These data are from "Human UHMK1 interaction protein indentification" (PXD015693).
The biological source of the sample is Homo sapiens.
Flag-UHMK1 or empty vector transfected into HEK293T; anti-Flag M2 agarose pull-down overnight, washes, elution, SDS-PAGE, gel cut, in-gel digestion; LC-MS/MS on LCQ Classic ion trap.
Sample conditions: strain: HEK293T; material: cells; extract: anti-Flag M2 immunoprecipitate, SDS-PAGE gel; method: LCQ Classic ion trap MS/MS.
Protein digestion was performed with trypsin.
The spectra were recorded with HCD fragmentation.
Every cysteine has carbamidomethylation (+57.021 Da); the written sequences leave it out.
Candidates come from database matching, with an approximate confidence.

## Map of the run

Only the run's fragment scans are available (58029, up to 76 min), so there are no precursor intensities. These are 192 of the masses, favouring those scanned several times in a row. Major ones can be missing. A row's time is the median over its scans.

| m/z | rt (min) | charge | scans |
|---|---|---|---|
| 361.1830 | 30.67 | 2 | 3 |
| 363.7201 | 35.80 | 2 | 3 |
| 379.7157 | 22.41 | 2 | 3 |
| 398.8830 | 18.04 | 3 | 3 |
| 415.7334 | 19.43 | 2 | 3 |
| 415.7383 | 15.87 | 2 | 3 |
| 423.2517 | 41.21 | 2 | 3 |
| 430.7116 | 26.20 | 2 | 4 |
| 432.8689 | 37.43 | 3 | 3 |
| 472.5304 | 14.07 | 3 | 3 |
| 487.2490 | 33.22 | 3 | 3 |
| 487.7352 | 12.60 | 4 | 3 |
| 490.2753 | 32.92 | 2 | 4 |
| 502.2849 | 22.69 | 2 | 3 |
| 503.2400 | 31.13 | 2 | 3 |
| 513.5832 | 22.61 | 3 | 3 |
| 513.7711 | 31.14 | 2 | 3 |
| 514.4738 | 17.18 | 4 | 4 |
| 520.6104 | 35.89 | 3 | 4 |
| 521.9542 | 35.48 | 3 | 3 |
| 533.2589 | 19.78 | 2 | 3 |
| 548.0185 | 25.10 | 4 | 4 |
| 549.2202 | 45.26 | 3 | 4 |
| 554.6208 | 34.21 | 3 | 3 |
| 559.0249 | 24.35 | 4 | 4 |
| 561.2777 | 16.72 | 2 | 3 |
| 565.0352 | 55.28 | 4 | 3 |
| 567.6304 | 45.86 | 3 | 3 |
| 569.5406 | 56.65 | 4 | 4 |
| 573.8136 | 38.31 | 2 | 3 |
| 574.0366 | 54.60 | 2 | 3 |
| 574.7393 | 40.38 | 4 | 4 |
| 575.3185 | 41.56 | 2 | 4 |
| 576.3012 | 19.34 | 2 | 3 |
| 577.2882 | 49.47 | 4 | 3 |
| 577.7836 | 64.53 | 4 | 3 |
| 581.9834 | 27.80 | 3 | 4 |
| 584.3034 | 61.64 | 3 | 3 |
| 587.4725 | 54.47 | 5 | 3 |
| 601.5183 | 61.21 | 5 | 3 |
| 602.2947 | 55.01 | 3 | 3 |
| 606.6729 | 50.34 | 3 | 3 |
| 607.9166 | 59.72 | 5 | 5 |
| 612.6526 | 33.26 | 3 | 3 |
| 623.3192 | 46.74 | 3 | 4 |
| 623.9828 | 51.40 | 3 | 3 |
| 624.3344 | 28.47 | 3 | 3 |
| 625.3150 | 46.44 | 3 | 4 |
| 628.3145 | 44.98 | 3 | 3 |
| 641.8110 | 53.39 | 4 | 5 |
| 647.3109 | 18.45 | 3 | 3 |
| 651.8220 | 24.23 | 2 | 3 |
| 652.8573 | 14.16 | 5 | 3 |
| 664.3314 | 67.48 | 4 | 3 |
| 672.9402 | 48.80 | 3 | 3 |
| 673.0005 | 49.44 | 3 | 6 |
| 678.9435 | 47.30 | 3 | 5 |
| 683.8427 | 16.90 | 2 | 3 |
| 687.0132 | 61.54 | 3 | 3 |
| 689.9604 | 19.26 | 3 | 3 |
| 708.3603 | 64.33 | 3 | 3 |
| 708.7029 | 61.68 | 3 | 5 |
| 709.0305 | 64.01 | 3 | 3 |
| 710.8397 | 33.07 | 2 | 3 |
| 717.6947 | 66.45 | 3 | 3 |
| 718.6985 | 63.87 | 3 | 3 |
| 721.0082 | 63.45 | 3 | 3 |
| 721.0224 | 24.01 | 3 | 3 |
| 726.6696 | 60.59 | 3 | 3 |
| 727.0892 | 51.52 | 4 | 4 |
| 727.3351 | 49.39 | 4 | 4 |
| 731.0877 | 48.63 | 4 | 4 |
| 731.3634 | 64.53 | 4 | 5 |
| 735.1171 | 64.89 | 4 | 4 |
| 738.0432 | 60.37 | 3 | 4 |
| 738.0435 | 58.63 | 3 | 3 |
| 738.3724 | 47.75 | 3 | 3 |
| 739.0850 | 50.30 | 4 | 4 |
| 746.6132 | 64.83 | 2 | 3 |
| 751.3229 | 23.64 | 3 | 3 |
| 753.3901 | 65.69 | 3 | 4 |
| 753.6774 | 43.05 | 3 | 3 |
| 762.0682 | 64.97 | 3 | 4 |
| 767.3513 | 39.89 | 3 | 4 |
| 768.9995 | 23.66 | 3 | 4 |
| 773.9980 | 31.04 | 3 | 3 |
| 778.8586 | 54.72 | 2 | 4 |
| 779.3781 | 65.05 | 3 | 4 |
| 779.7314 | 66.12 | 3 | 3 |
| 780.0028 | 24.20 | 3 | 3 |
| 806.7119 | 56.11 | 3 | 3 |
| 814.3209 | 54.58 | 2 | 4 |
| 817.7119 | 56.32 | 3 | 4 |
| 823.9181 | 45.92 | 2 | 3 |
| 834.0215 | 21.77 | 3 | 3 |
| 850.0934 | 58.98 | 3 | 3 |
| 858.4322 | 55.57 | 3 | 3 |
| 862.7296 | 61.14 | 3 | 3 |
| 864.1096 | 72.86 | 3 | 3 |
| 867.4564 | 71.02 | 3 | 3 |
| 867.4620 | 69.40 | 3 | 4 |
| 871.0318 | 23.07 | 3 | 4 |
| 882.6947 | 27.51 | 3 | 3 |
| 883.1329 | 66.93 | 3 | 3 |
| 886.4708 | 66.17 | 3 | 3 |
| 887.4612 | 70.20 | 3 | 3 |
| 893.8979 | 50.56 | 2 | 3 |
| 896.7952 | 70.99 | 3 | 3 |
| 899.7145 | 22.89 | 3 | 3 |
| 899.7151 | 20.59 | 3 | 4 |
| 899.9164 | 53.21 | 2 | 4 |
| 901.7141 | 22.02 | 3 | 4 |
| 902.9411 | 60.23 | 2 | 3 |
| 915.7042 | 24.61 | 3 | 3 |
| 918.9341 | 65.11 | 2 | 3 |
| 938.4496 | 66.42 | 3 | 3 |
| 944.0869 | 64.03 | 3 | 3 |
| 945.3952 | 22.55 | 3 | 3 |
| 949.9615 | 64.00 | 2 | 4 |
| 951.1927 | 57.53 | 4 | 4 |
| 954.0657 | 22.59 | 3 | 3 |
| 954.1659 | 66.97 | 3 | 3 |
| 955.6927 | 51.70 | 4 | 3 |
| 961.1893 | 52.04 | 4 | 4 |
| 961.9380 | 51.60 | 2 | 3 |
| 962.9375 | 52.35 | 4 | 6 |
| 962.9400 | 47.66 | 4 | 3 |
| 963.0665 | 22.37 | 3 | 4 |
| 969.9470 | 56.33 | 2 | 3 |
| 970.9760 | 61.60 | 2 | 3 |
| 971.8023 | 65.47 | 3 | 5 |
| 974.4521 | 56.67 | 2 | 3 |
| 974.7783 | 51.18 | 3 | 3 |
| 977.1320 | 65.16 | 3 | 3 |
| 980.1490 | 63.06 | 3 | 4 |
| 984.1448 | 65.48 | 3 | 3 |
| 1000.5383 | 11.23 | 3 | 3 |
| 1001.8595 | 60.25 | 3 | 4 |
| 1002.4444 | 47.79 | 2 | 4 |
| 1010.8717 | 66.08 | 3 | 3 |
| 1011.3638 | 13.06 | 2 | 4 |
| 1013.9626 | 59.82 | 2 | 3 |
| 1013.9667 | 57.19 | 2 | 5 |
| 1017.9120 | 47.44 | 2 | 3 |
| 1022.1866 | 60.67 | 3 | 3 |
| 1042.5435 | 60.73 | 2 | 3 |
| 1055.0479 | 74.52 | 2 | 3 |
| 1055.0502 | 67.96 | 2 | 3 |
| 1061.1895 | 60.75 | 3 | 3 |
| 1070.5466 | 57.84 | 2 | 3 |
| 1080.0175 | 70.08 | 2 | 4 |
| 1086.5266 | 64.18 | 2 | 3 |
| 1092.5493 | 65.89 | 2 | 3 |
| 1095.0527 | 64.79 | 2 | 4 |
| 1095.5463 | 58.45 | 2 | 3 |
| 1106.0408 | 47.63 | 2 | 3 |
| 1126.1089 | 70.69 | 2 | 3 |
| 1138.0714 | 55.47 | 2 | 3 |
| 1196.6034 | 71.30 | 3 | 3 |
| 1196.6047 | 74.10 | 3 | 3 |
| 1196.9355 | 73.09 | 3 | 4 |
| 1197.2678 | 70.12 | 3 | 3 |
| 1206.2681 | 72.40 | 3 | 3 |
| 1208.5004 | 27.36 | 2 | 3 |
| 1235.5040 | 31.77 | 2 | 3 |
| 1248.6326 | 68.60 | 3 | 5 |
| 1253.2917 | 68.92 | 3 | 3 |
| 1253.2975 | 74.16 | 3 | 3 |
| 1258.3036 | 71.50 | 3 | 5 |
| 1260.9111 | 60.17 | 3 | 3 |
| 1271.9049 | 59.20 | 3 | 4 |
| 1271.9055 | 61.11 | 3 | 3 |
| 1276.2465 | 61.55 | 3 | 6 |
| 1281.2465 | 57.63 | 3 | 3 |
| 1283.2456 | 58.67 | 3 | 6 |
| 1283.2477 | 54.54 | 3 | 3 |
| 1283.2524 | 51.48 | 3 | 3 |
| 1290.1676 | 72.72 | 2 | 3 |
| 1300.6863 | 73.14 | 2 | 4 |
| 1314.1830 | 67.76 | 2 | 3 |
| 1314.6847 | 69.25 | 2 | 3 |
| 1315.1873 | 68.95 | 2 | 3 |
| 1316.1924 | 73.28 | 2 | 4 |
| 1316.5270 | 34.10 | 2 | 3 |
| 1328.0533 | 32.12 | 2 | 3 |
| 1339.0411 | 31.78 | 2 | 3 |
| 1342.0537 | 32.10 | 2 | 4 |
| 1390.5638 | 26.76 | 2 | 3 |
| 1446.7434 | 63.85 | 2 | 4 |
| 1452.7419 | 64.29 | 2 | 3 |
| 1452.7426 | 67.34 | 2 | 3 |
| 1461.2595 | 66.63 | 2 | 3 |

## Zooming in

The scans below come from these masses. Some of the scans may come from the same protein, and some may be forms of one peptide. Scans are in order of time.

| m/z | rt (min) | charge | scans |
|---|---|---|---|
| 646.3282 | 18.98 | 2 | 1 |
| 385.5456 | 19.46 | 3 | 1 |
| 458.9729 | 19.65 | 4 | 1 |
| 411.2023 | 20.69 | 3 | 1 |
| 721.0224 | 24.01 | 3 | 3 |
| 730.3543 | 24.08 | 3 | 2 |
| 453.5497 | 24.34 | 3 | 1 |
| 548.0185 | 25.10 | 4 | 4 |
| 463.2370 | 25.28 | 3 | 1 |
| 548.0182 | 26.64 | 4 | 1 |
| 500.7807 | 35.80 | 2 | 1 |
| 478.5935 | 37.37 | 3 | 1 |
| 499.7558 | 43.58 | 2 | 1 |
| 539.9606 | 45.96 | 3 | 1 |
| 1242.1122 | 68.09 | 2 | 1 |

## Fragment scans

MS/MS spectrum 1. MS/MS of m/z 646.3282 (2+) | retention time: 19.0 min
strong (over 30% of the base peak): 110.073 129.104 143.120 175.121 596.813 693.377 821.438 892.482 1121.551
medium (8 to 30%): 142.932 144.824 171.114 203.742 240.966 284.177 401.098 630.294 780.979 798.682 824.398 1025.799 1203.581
Fragment assignments: y1 +R at 175.121 | y5 at 693.377 | y6 +Q at 821.438 | y7 +A at 892.482 | y9 +DN at 1121.551 | b2 +VA at 171.114 | a2 at 143.120
Candidate: VADNAQQQYVR
Probability: 90%
Protein: ATP-dependent RNA helicase DDX54 (DDX54, Q8TDD1)

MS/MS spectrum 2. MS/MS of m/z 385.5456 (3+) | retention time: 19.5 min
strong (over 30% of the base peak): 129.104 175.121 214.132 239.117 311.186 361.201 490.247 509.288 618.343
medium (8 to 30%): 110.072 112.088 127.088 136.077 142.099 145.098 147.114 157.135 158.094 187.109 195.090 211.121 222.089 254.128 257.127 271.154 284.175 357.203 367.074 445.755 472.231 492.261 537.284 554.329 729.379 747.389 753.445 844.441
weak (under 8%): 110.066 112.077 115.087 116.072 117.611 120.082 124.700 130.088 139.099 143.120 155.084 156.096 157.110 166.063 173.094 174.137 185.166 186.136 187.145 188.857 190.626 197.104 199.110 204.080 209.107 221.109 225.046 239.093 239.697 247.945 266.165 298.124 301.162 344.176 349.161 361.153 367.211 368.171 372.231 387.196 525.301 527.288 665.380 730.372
Fragment assignments: y1 +R at 175.121 | y2 +W at 361.201 | y3 +E at 490.247 | y4 +K at 618.343 | y5 +E at 747.389 | y6 +P at 844.441 | b2 +RG at 214.132 | b3 +P at 311.186 | b3 2+ at 156.096 | b5 +PE at 537.284 | b6 +K at 665.380 | y1-H2O at 157.110 | y1-NH3 at 158.094 | y2-NH3 at 344.176 | y3-H2O at 472.231 | y4-NH3 2+ at 301.162 | y5-H2O at 729.379 | b2-NH3 at 197.104 | a2 at 186.136 | a5 at 509.288 | Imm-R-NH3 at 112.088
Candidate: RGPPEKEWR
Probability: 99%
Protein: Eukaryotic translation initiation factor 3 subunit A (EIF3A, Q14152)

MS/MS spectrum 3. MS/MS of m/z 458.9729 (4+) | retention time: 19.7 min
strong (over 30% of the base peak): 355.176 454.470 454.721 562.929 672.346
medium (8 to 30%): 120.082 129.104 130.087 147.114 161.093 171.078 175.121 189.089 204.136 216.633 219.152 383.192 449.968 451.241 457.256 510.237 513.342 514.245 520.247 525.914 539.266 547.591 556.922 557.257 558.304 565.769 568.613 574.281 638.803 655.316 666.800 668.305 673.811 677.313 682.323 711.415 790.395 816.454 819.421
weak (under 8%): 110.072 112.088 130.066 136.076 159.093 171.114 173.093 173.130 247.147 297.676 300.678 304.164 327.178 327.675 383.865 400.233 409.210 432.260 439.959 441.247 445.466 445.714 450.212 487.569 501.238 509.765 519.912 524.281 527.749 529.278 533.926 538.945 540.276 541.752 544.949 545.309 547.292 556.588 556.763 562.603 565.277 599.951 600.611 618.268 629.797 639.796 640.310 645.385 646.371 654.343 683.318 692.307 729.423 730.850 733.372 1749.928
Fragment assignments: y1 +K at 147.114 | y3 +RE at 432.260 | y3 2+ at 216.633 | y4 +D at 547.292 | y5 +W at 733.372 | y7 2+ +RE at 509.765 | y8 2+ +E at 574.281 | y8 3+ at 383.192 | y9 2+ +E at 638.803 | y10 2+ +S at 682.323 | y11 2+ +P at 730.850 | y11 3+ at 487.569 | y13 3+ +SR at 568.613 | b12 3+ at 519.912 | b13 3+ +E at 562.929 | y1-H2O at 129.104 | y1-NH3 at 130.087 | y2-NH3 2+ at 130.066 | y4-H2O at 529.278 | y7-NH3 2+ at 501.238 | y8-H2O 2+ at 565.277 | y8-NH3 2+ at 565.769 | y9-H2O 2+ at 629.797 | y10-NH3 2+ at 673.811 | b3-H2O at 355.176 | b5-H2O at 539.266 | b6-H2O at 668.305 | b9-H2O 2+ at 541.752 | b11-H2O 2+ at 692.307 | a2 at 189.089 | precursor-H2O 4+ at 454.470 | precursor-NH3 4+ at 454.721 | Imm-R-NH3 at 112.088 | Imm-W at 159.093 | b12 3+ isotope at 520.247
Candidate: ESRPSEEREWDREK
Probability: 99%
Protein: Eukaryotic translation initiation factor 3 subunit A (EIF3A, Q14152)

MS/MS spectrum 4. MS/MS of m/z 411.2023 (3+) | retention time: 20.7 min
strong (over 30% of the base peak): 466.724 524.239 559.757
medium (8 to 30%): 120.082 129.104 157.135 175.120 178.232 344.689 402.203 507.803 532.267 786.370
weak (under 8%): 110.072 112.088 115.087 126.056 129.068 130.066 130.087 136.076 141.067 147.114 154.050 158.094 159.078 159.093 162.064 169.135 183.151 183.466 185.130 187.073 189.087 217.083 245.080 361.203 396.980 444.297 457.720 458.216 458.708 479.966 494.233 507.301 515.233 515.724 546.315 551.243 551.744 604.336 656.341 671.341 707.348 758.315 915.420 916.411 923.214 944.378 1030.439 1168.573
Fragment assignments: y1 +R at 175.120 | y2 +W at 361.203 | y4 +GN at 532.267 | y5 2+ +R at 344.689 | y6 2+ +D at 402.203 | y7 2+ +E at 466.724 | y8 2+ +D at 524.239 | y9 2+ +A at 559.757 | b2 +IA at 185.130 | y1-NH3 at 158.094 | y3-NH3 at 458.216 | y5-NH3 at 671.341 | y6-NH3 at 786.370 | y7-NH3 at 915.420 | y7-H2O 2+ at 457.720 | y8-NH3 at 1030.439 | y8-NH3 2+ at 515.724 | y9-NH3 2+ at 551.243 | a2 at 157.135 | int(AD-CO) at 159.078 | int(AD) at 187.073 | int(DE-CO) at 217.083 | int(DE) at 245.080 | Imm-R-NH3 at 112.088 | Imm-W at 159.093 | y9-NH3 2+ isotope at 551.744
Candidate: IADEDRGNWR
Probability: 99%
Protein: Eukaryotic translation initiation factor 3 subunit A (EIF3A, Q14152)

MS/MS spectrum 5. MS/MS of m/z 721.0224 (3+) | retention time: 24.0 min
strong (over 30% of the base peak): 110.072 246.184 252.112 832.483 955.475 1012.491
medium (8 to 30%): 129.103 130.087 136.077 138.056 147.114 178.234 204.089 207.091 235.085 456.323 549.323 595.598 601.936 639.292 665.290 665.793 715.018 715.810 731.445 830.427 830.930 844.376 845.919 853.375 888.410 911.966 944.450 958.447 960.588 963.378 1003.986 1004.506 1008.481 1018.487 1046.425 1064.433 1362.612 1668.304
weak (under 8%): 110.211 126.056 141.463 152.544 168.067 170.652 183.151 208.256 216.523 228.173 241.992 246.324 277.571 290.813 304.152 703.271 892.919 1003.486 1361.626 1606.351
Fragment assignments: y1 +K at 147.114 | y2 +V at 246.184 | y4 +PI at 456.323 | y7 +STS at 731.445 | y8 +T at 832.483 | y9 +K at 960.588 | y10 2+ +H at 549.323 | y15 2+ at 830.427 | y16 2+ +Y at 911.966 | y17 2+ +S at 955.475 | y18 2+ +N at 1012.491 | b2 +HN at 252.112 | b8 at 963.378 | b9 +T at 1064.433 | b11 2+ +HK at 665.290 | b12 2+ +T at 715.810 | b15 2+ +STS at 853.375 | b17 2+ +PI at 958.447 | y1-H2O at 129.103 | y1-NH3 at 130.087 | y2-H2O at 228.173 | y18-H2O 2+ at 1003.486 | y18-NH3 2+ at 1003.986 | b2-NH3 at 235.085 | b9-H2O at 1046.425 | b15-H2O 2+ at 844.376 | precursor-H2O 3+ at 715.018 | Imm-H at 110.072 | Imm-Y at 136.077 | b11 2+ isotope at 665.793 | y15 2+ isotope at 830.930
Candidate: HNSYTCEATHKTSTSPIVK
Probability: 99%

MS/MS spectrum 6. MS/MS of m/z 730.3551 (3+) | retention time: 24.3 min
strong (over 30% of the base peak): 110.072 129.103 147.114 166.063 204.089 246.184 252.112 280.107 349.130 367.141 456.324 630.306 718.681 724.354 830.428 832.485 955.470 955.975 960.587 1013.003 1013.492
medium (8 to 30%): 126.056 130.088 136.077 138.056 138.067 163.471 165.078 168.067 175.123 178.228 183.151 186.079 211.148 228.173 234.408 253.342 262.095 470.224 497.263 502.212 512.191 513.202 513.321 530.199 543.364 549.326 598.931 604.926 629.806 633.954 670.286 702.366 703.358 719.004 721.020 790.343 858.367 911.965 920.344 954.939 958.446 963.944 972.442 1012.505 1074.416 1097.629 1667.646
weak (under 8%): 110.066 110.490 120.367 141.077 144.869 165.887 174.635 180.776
Relative to scan 5, the neutral mass is about 28.00 Da heavier. Shared peaks include scan 5's y4, y8, y9, y10 2+, y15 2+, y16 2+, y17 2+ and y18 2+. Shifted by that mass, divided by the ion's charge: scan 5's b2 to 280.107, b17 2+ to 972.442.
Fragment assignments: y1 +K at 147.114 | y2 +V at 246.184 | y4 +PI at 456.324 | y5 +S at 543.364 | y8 +TST at 832.485 | y9 +K at 960.587 | y10 +H at 1097.629 | y10 2+ at 549.326 | y15 2+ at 830.428 | y16 2+ +Y at 911.965 | y17 2+ +S at 955.470 | y18 2+ +N at 1012.505 | b1 +[Formyl]-H at 166.063 | b2 +N at 280.107 | b3 +S at 367.141 | b4 +Y at 530.199 | b17 2+ at 972.442 | y1-H2O at 129.103 | y1-NH3 at 130.088 | y2-H2O at 228.173 | b2-H2O at 262.095 | b3-H2O at 349.130 | b4-H2O at 512.191 | b9-H2O at 1074.416 | b11-H2O 2+ at 670.286 | b15-H2O 2+ at 858.367 | a1 at 138.067 | a2 at 252.112 | a4 at 502.212 | precursor-H2O 3+ at 724.354 | int(PI-CO) at 183.151 | int(PI) at 211.148 | Imm-H at 110.072 | Imm-Y at 136.077 | y17 2+ isotope at 955.975 | y18 2+ isotope at 1013.003
Candidate: [Formyl]-HNSYTCEATHKTSTSPIVK
Probability: 85%
Also possible: something else 15%

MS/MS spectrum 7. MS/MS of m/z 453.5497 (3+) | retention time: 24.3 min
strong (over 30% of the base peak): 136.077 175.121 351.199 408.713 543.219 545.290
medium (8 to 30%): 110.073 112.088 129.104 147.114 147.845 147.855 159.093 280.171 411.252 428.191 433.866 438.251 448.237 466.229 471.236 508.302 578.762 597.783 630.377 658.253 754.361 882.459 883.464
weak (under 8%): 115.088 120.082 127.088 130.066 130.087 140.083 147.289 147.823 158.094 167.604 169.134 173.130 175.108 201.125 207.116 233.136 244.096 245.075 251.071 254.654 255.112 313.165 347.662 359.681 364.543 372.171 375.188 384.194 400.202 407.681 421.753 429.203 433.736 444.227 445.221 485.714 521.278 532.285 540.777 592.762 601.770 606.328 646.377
Fragment assignments: none
Candidate: unknown

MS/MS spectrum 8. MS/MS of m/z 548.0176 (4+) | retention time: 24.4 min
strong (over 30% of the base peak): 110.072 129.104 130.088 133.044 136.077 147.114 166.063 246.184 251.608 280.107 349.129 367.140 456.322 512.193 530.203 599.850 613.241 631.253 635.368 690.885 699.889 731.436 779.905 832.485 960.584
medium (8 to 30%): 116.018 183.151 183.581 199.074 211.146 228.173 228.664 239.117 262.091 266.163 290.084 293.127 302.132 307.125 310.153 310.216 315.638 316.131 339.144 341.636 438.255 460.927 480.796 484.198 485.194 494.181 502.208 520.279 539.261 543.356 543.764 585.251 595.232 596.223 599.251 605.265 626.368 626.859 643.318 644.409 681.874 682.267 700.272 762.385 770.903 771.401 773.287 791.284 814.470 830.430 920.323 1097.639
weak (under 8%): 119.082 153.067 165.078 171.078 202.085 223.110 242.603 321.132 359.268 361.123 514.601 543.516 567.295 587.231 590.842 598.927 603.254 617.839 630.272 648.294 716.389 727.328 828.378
Same neutral mass as scan 6, in a different charge state and at about the same time. Shared peaks include that scan's y1, y2, y4, y5, y8, y9, y10 and y15 2+.
Fragment assignments: y1 +K at 147.114 | y2 +V at 246.184 | y3 +I at 359.268 | y4 +P at 456.322 | y4 2+ at 228.664 | y5 +S at 543.356 | y6 +T at 644.409 | y7 +S at 731.436 | y8 +T at 832.485 | y9 +K at 960.584 | y9 2+ at 480.796 | y10 +H at 1097.639 | y11 2+ +T at 599.850 | y12 2+ +A at 635.368 | y13 2+ +E at 699.889 | y14 2+ +C at 779.905 | y15 2+ +T at 830.430 | b1 +[Formyl]-H at 166.063 | b2 +N at 280.107 | b3 +S at 367.140 | b4 +Y at 530.203 | b5 +T at 631.253 | b5 2+ at 316.131 | b6 +C at 791.284 | b7 +E at 920.323 | y1-H2O at 129.104 | y1-NH3 at 130.088 | y2-H2O at 228.173 | y8-H2O at 814.470 | y11-H2O 2+ at 590.842 | y12-H2O 2+ at 626.368 | y12-NH3 2+ at 626.859 | y13-H2O 2+ at 690.885 | y14-H2O 2+ at 770.903 | b3-H2O at 349.129 | b4-H2O at 512.193 | b5-H2O at 613.241 | b5-H2O 2+ at 307.125 | a3 at 339.144 | a4 at 502.208 | a5 at 603.254 | precursor-H2O 4+ at 543.516 | precursor-NH3 4+ at 543.764 | int(PI-CO) at 183.151 | int(NS) at 202.085 | int(PI) at 211.146 | int(TH) at 239.117 | int(HK) at 266.163 | int(CE) at 290.084 | int(ATH) at 310.153 | int(PIV) at 310.216 | int(CEA) at 361.123 | Imm-H at 110.072 | Imm-C(cam) at 133.044 | Imm-Y at 136.077
Candidate: [Formyl]-HNSYTCEATHKTSTSPIVK
Probability: 85%
Also possible: something else 15%

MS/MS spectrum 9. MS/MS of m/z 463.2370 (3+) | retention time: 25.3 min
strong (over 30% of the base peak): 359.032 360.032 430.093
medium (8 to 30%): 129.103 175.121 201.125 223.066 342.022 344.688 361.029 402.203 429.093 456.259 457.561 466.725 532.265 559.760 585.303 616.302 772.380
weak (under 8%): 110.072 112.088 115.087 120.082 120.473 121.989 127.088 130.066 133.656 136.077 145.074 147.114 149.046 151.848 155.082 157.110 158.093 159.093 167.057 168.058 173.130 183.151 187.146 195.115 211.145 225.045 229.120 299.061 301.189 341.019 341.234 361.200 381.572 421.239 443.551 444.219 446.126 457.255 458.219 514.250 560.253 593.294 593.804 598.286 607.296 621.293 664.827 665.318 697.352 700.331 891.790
Compared with scan 4, the neutral mass is about 156.10 Da heavier. Recurring here: that scan's y1, y2, y4, y5 2+, y6 2+, y7 2+ and y9 2+. Shifted by that mass: that scan's b2 to 341.234 (b3 here).
Fragment assignments: y1 +R at 175.121 | y2 +W at 361.200 | y4 +GN at 532.265 | y5 2+ +R at 344.688 | y6 2+ +D at 402.203 | y7 2+ +E at 466.725 | y9 2+ +AD at 559.760 | y10 2+ +I at 616.302 | b3 +RIA at 341.234 | b4 +D at 456.259 | b5 +E at 585.303 | b6 +D at 700.331 | b9 2+ +RGN at 514.250 | b10 2+ +W at 607.296 | y1-H2O at 157.110 | y1-NH3 at 158.093 | y3-NH3 at 458.219 | b2-NH3 2+ at 127.088 | b10-H2O 2+ at 598.286 | precursor-NH3 3+ at 457.561 | Imm-R-NH3 at 112.088 | Imm-W at 159.093
Candidate: RIADEDRGNWR
Probability: 99%
Protein: Eukaryotic translation initiation factor 3 subunit A (EIF3A, Q14152)

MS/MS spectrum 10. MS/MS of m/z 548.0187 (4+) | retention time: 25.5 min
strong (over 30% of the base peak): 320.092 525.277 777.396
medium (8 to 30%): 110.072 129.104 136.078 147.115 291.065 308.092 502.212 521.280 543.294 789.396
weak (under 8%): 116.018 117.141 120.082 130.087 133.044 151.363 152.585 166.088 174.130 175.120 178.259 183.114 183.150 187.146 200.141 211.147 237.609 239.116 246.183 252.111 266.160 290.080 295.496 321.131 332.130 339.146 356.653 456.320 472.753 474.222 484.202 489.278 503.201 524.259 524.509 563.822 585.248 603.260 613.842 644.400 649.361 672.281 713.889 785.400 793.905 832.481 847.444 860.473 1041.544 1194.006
Fragment assignments: y1 +K at 147.115 | y2 +V at 246.183 | y4 +PI at 456.320 | y6 +TS at 644.400 | y8 +TS[Formyl] at 860.473 | y11 2+ +THK at 613.842 | y12 2+ +A at 649.361 | y13 2+ +E at 713.889 | y14 2+ +C at 793.905 | b2 +HN at 252.111 | b3 +S at 339.146 | b4 +Y at 502.212 | b5 +T at 603.260 | y1-H2O at 129.104 | y1-NH3 at 130.087 | y14-NH3 2+ at 785.400 | b3-H2O at 321.131 | b4-H2O at 484.202 | b5-H2O at 585.248 | Imm-H at 110.072 | Imm-C(cam) at 133.044 | Imm-Y at 136.078
Candidate: HNSYTCEATHKTS[Formyl]TSPIVK
Probability: 40%
Also possible: HNSYTCEATHKT[Formyl]STSPIVK 20%; HNSYTCEAT[Formyl]HKTSTSPIVK 15%; HNSYTCEATHK[Formyl]TSTSPIVK 10%; something else 15%
The fragments leave the site open.

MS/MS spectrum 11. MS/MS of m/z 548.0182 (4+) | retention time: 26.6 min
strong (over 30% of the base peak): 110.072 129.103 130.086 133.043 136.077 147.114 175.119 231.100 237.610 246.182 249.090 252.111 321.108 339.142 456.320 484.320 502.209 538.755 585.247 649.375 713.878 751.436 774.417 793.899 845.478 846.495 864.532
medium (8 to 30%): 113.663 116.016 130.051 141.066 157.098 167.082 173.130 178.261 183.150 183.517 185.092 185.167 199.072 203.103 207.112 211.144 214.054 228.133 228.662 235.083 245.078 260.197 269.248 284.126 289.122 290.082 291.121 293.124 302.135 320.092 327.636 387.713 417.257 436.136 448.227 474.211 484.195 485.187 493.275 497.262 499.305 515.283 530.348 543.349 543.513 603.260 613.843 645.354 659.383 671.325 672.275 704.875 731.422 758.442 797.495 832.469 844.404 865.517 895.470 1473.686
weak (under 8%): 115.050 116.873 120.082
The same neutral mass as scan 6, at another charge, but 2 min later. A modification may sit on another residue here, which would move the fragments between the two sites. Shared peaks include scan 6's y1, y2, y4 and y8.
Fragment assignments: y1 +K at 147.114 | y2 +V at 246.182 | y4 +PI at 456.320 | y4 2+ at 228.662 | y5 +S at 543.349 | y7 +ST at 731.422 | y8 +T at 832.469 | y11 2+ +T[Formyl]HK at 613.843 | y13 2+ +EA at 713.878 | y14 2+ +C at 793.899 | y15 2+ +T at 844.404 | b2 +HN at 252.111 | b3 +S at 339.142 | b4 +Y at 502.209 | b5 +T at 603.260 | b5 2+ at 302.135 | y1-H2O at 129.103 | y1-NH3 at 130.086 | y13-H2O 2+ at 704.875 | b2-NH3 at 235.083 | b4-H2O at 484.195 | b4-NH3 at 485.187 | b5-H2O at 585.247 | b5-H2O 2+ at 293.124 | a4 at 474.211 | precursor-H2O 4+ at 543.513 | Imm-H at 110.072 | Imm-C(cam) at 133.043 | Imm-Y at 136.077
Candidate: HNSYTCEAT[Formyl]HKTSTSPIVK
Probability: 50%
Also possible: HNSYTCEATHK[Formyl]TSTSPIVK 30%; HNSYTCEATHKT[Formyl]STSPIVK 5%; something else 15%
The fragments leave the site open.

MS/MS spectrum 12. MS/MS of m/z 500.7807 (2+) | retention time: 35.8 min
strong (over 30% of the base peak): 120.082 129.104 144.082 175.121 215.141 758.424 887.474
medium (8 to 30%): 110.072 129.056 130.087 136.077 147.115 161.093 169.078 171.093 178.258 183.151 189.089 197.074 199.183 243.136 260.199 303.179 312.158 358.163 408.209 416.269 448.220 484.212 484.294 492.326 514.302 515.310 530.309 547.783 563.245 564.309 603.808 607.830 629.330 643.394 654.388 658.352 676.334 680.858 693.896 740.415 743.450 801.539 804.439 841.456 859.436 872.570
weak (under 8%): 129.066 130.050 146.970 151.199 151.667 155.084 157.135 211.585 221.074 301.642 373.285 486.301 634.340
Fragment assignments: y1 +R at 175.121 | y2 +Q at 303.179 | y3 +I at 416.269 | y4 +N at 530.309 | y5 +L at 643.394 | y6 +S[Formyl] at 758.424 | y7 +E at 887.474 | b2 +LE at 243.136 | b3 +S[Formyl] at 358.163 | y6-H2O at 740.415 | a2 at 215.141
Candidate: LES[Formyl]LNIQR
Probability: 90%
Protein: Eukaryotic translation initiation factor 3 subunit A (EIF3A, Q14152)

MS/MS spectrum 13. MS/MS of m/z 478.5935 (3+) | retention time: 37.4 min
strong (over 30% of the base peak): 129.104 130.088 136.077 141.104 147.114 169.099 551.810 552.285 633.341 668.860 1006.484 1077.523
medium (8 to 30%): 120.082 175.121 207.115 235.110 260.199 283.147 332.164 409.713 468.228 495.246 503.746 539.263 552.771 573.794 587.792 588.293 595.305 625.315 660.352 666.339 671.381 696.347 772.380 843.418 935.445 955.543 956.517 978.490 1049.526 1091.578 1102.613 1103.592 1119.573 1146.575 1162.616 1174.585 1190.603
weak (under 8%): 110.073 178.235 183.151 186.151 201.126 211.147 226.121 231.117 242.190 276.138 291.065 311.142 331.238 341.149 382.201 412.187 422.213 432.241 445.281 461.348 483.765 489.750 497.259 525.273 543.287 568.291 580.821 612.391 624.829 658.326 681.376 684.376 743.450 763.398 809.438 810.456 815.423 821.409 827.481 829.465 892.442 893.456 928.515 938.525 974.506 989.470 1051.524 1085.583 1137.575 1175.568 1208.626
Fragment assignments: y1 +K at 147.114 | y2 +L at 260.199 | y3 +A at 331.238 | y4 +N at 445.281 | y6 +PE at 671.381 | y7 +R at 827.481 | y8 +Q at 955.543 | y9 +F at 1102.613 | y9 2+ at 551.810 | y10 2+ +Y at 633.341 | y11 2+ +A at 668.860 | b2 +PA at 169.099 | b3 +Y at 332.164 | b6 +FQR at 763.398 | b6 2+ at 382.201 | b8 2+ +PE at 495.246 | b10 +NA at 1174.585 | b10 2+ at 587.792 | y1-H2O at 129.104 | y1-NH3 at 130.088 | y2-H2O at 242.190 | y7-NH3 at 810.456 | y9-NH3 at 1085.583 | y10-NH3 2+ at 624.829 | y11-NH3 2+ at 660.352 | b7-NH3 at 843.418 | b7-NH3 2+ at 422.213 | a2 at 141.104 | a10 at 1146.575 | int(AY-CO) at 207.115 | int(AY) at 235.110 | int(FQ) at 276.138 | int(YF-CO) at 283.147 | int(YF) at 311.142 | int(PEN) at 341.149 | int(PENA) at 412.187 | int(FQR) at 432.241 | int(PENAL) at 525.273 | int(YFQR) at 595.305 | Imm-F at 120.082 | Imm-Y at 136.077 | b10 2+ isotope at 588.293
Candidate: PAYFQRPENALK
Probability: 99%
Protein: Eukaryotic translation initiation factor 3 subunit A (EIF3A, Q14152)

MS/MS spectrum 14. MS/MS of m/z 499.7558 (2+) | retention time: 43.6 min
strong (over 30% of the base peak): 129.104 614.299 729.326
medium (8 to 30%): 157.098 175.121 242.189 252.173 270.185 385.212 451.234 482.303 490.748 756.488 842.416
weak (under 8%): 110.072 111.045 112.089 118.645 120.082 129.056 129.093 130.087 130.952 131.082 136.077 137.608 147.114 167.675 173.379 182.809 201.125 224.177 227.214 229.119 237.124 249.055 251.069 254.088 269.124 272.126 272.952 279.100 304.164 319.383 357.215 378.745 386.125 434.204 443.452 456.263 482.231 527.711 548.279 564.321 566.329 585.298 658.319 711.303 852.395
Fragment assignments: y1 +R at 175.121 | y2 +E at 304.164 | y3 +F at 451.234 | y4 +Y at 614.299 | y5 +D at 729.326 | y6 +I at 842.416 | b1 +[Formyl]-K at 157.098 | b2 +I at 270.185 | b3 +D at 385.212 | b4 +Y at 548.279 | y3-NH3 at 434.204 | b2-H2O at 252.173 | a1 at 129.104 | a2 at 242.189 | a3 at 357.215 | precursor-H2O 2+ at 490.748 | int(ID-CO) at 201.125 | int(ID) at 229.119 | int(DY) at 279.100 | Imm-R-NH3 at 112.089 | Imm-F at 120.082 | Imm-Y at 136.077
Candidate: [Formyl]-KIDYFER
Probability: 50%
Also possible: K[Formyl]IDYFER 40%
The fragments leave the site open.
Protein: Eukaryotic translation initiation factor 3 subunit A (EIF3A, Q14152)

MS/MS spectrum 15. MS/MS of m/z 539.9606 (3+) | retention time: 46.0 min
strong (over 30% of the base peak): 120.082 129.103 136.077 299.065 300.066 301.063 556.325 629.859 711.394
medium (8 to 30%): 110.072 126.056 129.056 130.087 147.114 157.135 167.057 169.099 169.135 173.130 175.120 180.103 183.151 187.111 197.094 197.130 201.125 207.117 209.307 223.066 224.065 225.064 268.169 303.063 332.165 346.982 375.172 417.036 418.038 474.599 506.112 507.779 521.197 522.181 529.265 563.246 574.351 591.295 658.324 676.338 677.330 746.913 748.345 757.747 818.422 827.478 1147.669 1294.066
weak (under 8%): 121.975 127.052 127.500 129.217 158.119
Fragment assignments: y1 +R at 175.120 | y7 at 827.478 | y9 2+ +QR at 556.325 | y10 2+ +F at 629.859 | y11 2+ +Y at 711.394 | y11 3+ at 474.599 | y12 2+ +A at 746.913 | b1 +[Formyl]-P at 126.056 | b2 +A at 197.094 | b11 2+ at 658.324 | a2 at 169.099 | a3 at 332.165 | Imm-F at 120.082 | Imm-Y at 136.077
Candidate: [Formyl]-PAYFQRPENALKR
Probability: 70%
Also possible: something else 30%
Protein: Eukaryotic translation initiation factor 3 subunit A (EIF3A, Q14152), if the peptide is right

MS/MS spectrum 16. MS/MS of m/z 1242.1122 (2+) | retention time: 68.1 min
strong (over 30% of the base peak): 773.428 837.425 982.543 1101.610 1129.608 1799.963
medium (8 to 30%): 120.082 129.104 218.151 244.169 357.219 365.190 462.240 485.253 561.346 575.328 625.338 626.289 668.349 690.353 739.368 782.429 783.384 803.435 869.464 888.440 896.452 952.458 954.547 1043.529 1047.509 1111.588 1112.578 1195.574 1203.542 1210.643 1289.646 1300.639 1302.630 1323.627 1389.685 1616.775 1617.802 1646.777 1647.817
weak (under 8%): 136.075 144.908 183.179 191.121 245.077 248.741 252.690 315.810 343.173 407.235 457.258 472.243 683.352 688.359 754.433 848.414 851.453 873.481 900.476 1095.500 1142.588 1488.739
Fragment assignments: y2 +AK at 218.151 | y3 +M[Oxidation] at 365.190 | y5 +FI at 625.338 | y7 +PD at 837.425 | y8 +D at 952.458 | y11 +EEL at 1323.627 | b4 at 462.240 | b5 +I at 575.328 | b6 +D at 690.353 | b7 +I at 803.435 | b9 +ED at 1047.509 | b11 +LE at 1289.646 | b14 +ELD at 1646.777 | y1-H2O at 129.104 | y5-CH4SO at 561.346 | y7-CH4SO at 773.428 | y14-CH4SO at 1616.775 | y15-H2O 2+ at 888.440 | b10-H2O at 1142.588 | a2 at 191.121 | int(KDI) at 357.219 | int(KDID) at 472.243 | Imm-F at 120.082
Candidate: AFKDIDIEDLEELDPDFIM[Oxidation]AK
Probability: 99%
Protein: Eukaryotic translation initiation factor 3 subunit A (EIF3A, Q14152)

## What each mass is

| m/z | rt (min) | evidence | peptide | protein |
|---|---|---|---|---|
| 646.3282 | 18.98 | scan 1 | VADNAQQQYVR | DDX54 |
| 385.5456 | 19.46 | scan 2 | RGPPEKEWR | EIF3A |
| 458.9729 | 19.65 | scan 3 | ESRPSEEREWDREK | EIF3A |
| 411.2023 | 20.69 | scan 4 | IADEDRGNWR | EIF3A |
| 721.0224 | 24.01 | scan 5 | HNSYTCEATHKTSTSPIVK | - |
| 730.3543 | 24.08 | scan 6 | [Formyl]-HNSYTCEATHKTSTSPIVK | - |
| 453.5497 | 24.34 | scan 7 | unknown | - |
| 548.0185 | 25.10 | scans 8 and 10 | [Formyl]-HNSYTCEATHKTSTSPIVK | - |
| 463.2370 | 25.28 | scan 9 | RIADEDRGNWR | EIF3A |
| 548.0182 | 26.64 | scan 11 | HNSYTCEAT[Formyl]HKTSTSPIVK (site uncertain) | - |
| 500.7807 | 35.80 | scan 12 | LES[Formyl]LNIQR | EIF3A |
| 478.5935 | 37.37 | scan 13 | PAYFQRPENALK | EIF3A |
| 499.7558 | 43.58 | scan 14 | [Formyl]-KIDYFER (site uncertain) | EIF3A |
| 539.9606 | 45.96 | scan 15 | [Formyl]-PAYFQRPENALKR (uncertain) | EIF3A, if the peptide is right |
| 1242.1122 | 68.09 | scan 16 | AFKDIDIEDLEELDPDFIM[Oxidation]AK | EIF3A |

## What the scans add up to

- Scans 2, 3, 4, 9, 12, 13, 14 and 16: 8 peptides of Eukaryotic translation initiation factor 3 subunit A (EIF3A, Q14152). These scans cover residues 2-13, 582-589, 652-672, 694-700, 911-919, 1000-1010 and 1194-1207 of its 1382 residues. Scan 15 may belong here too.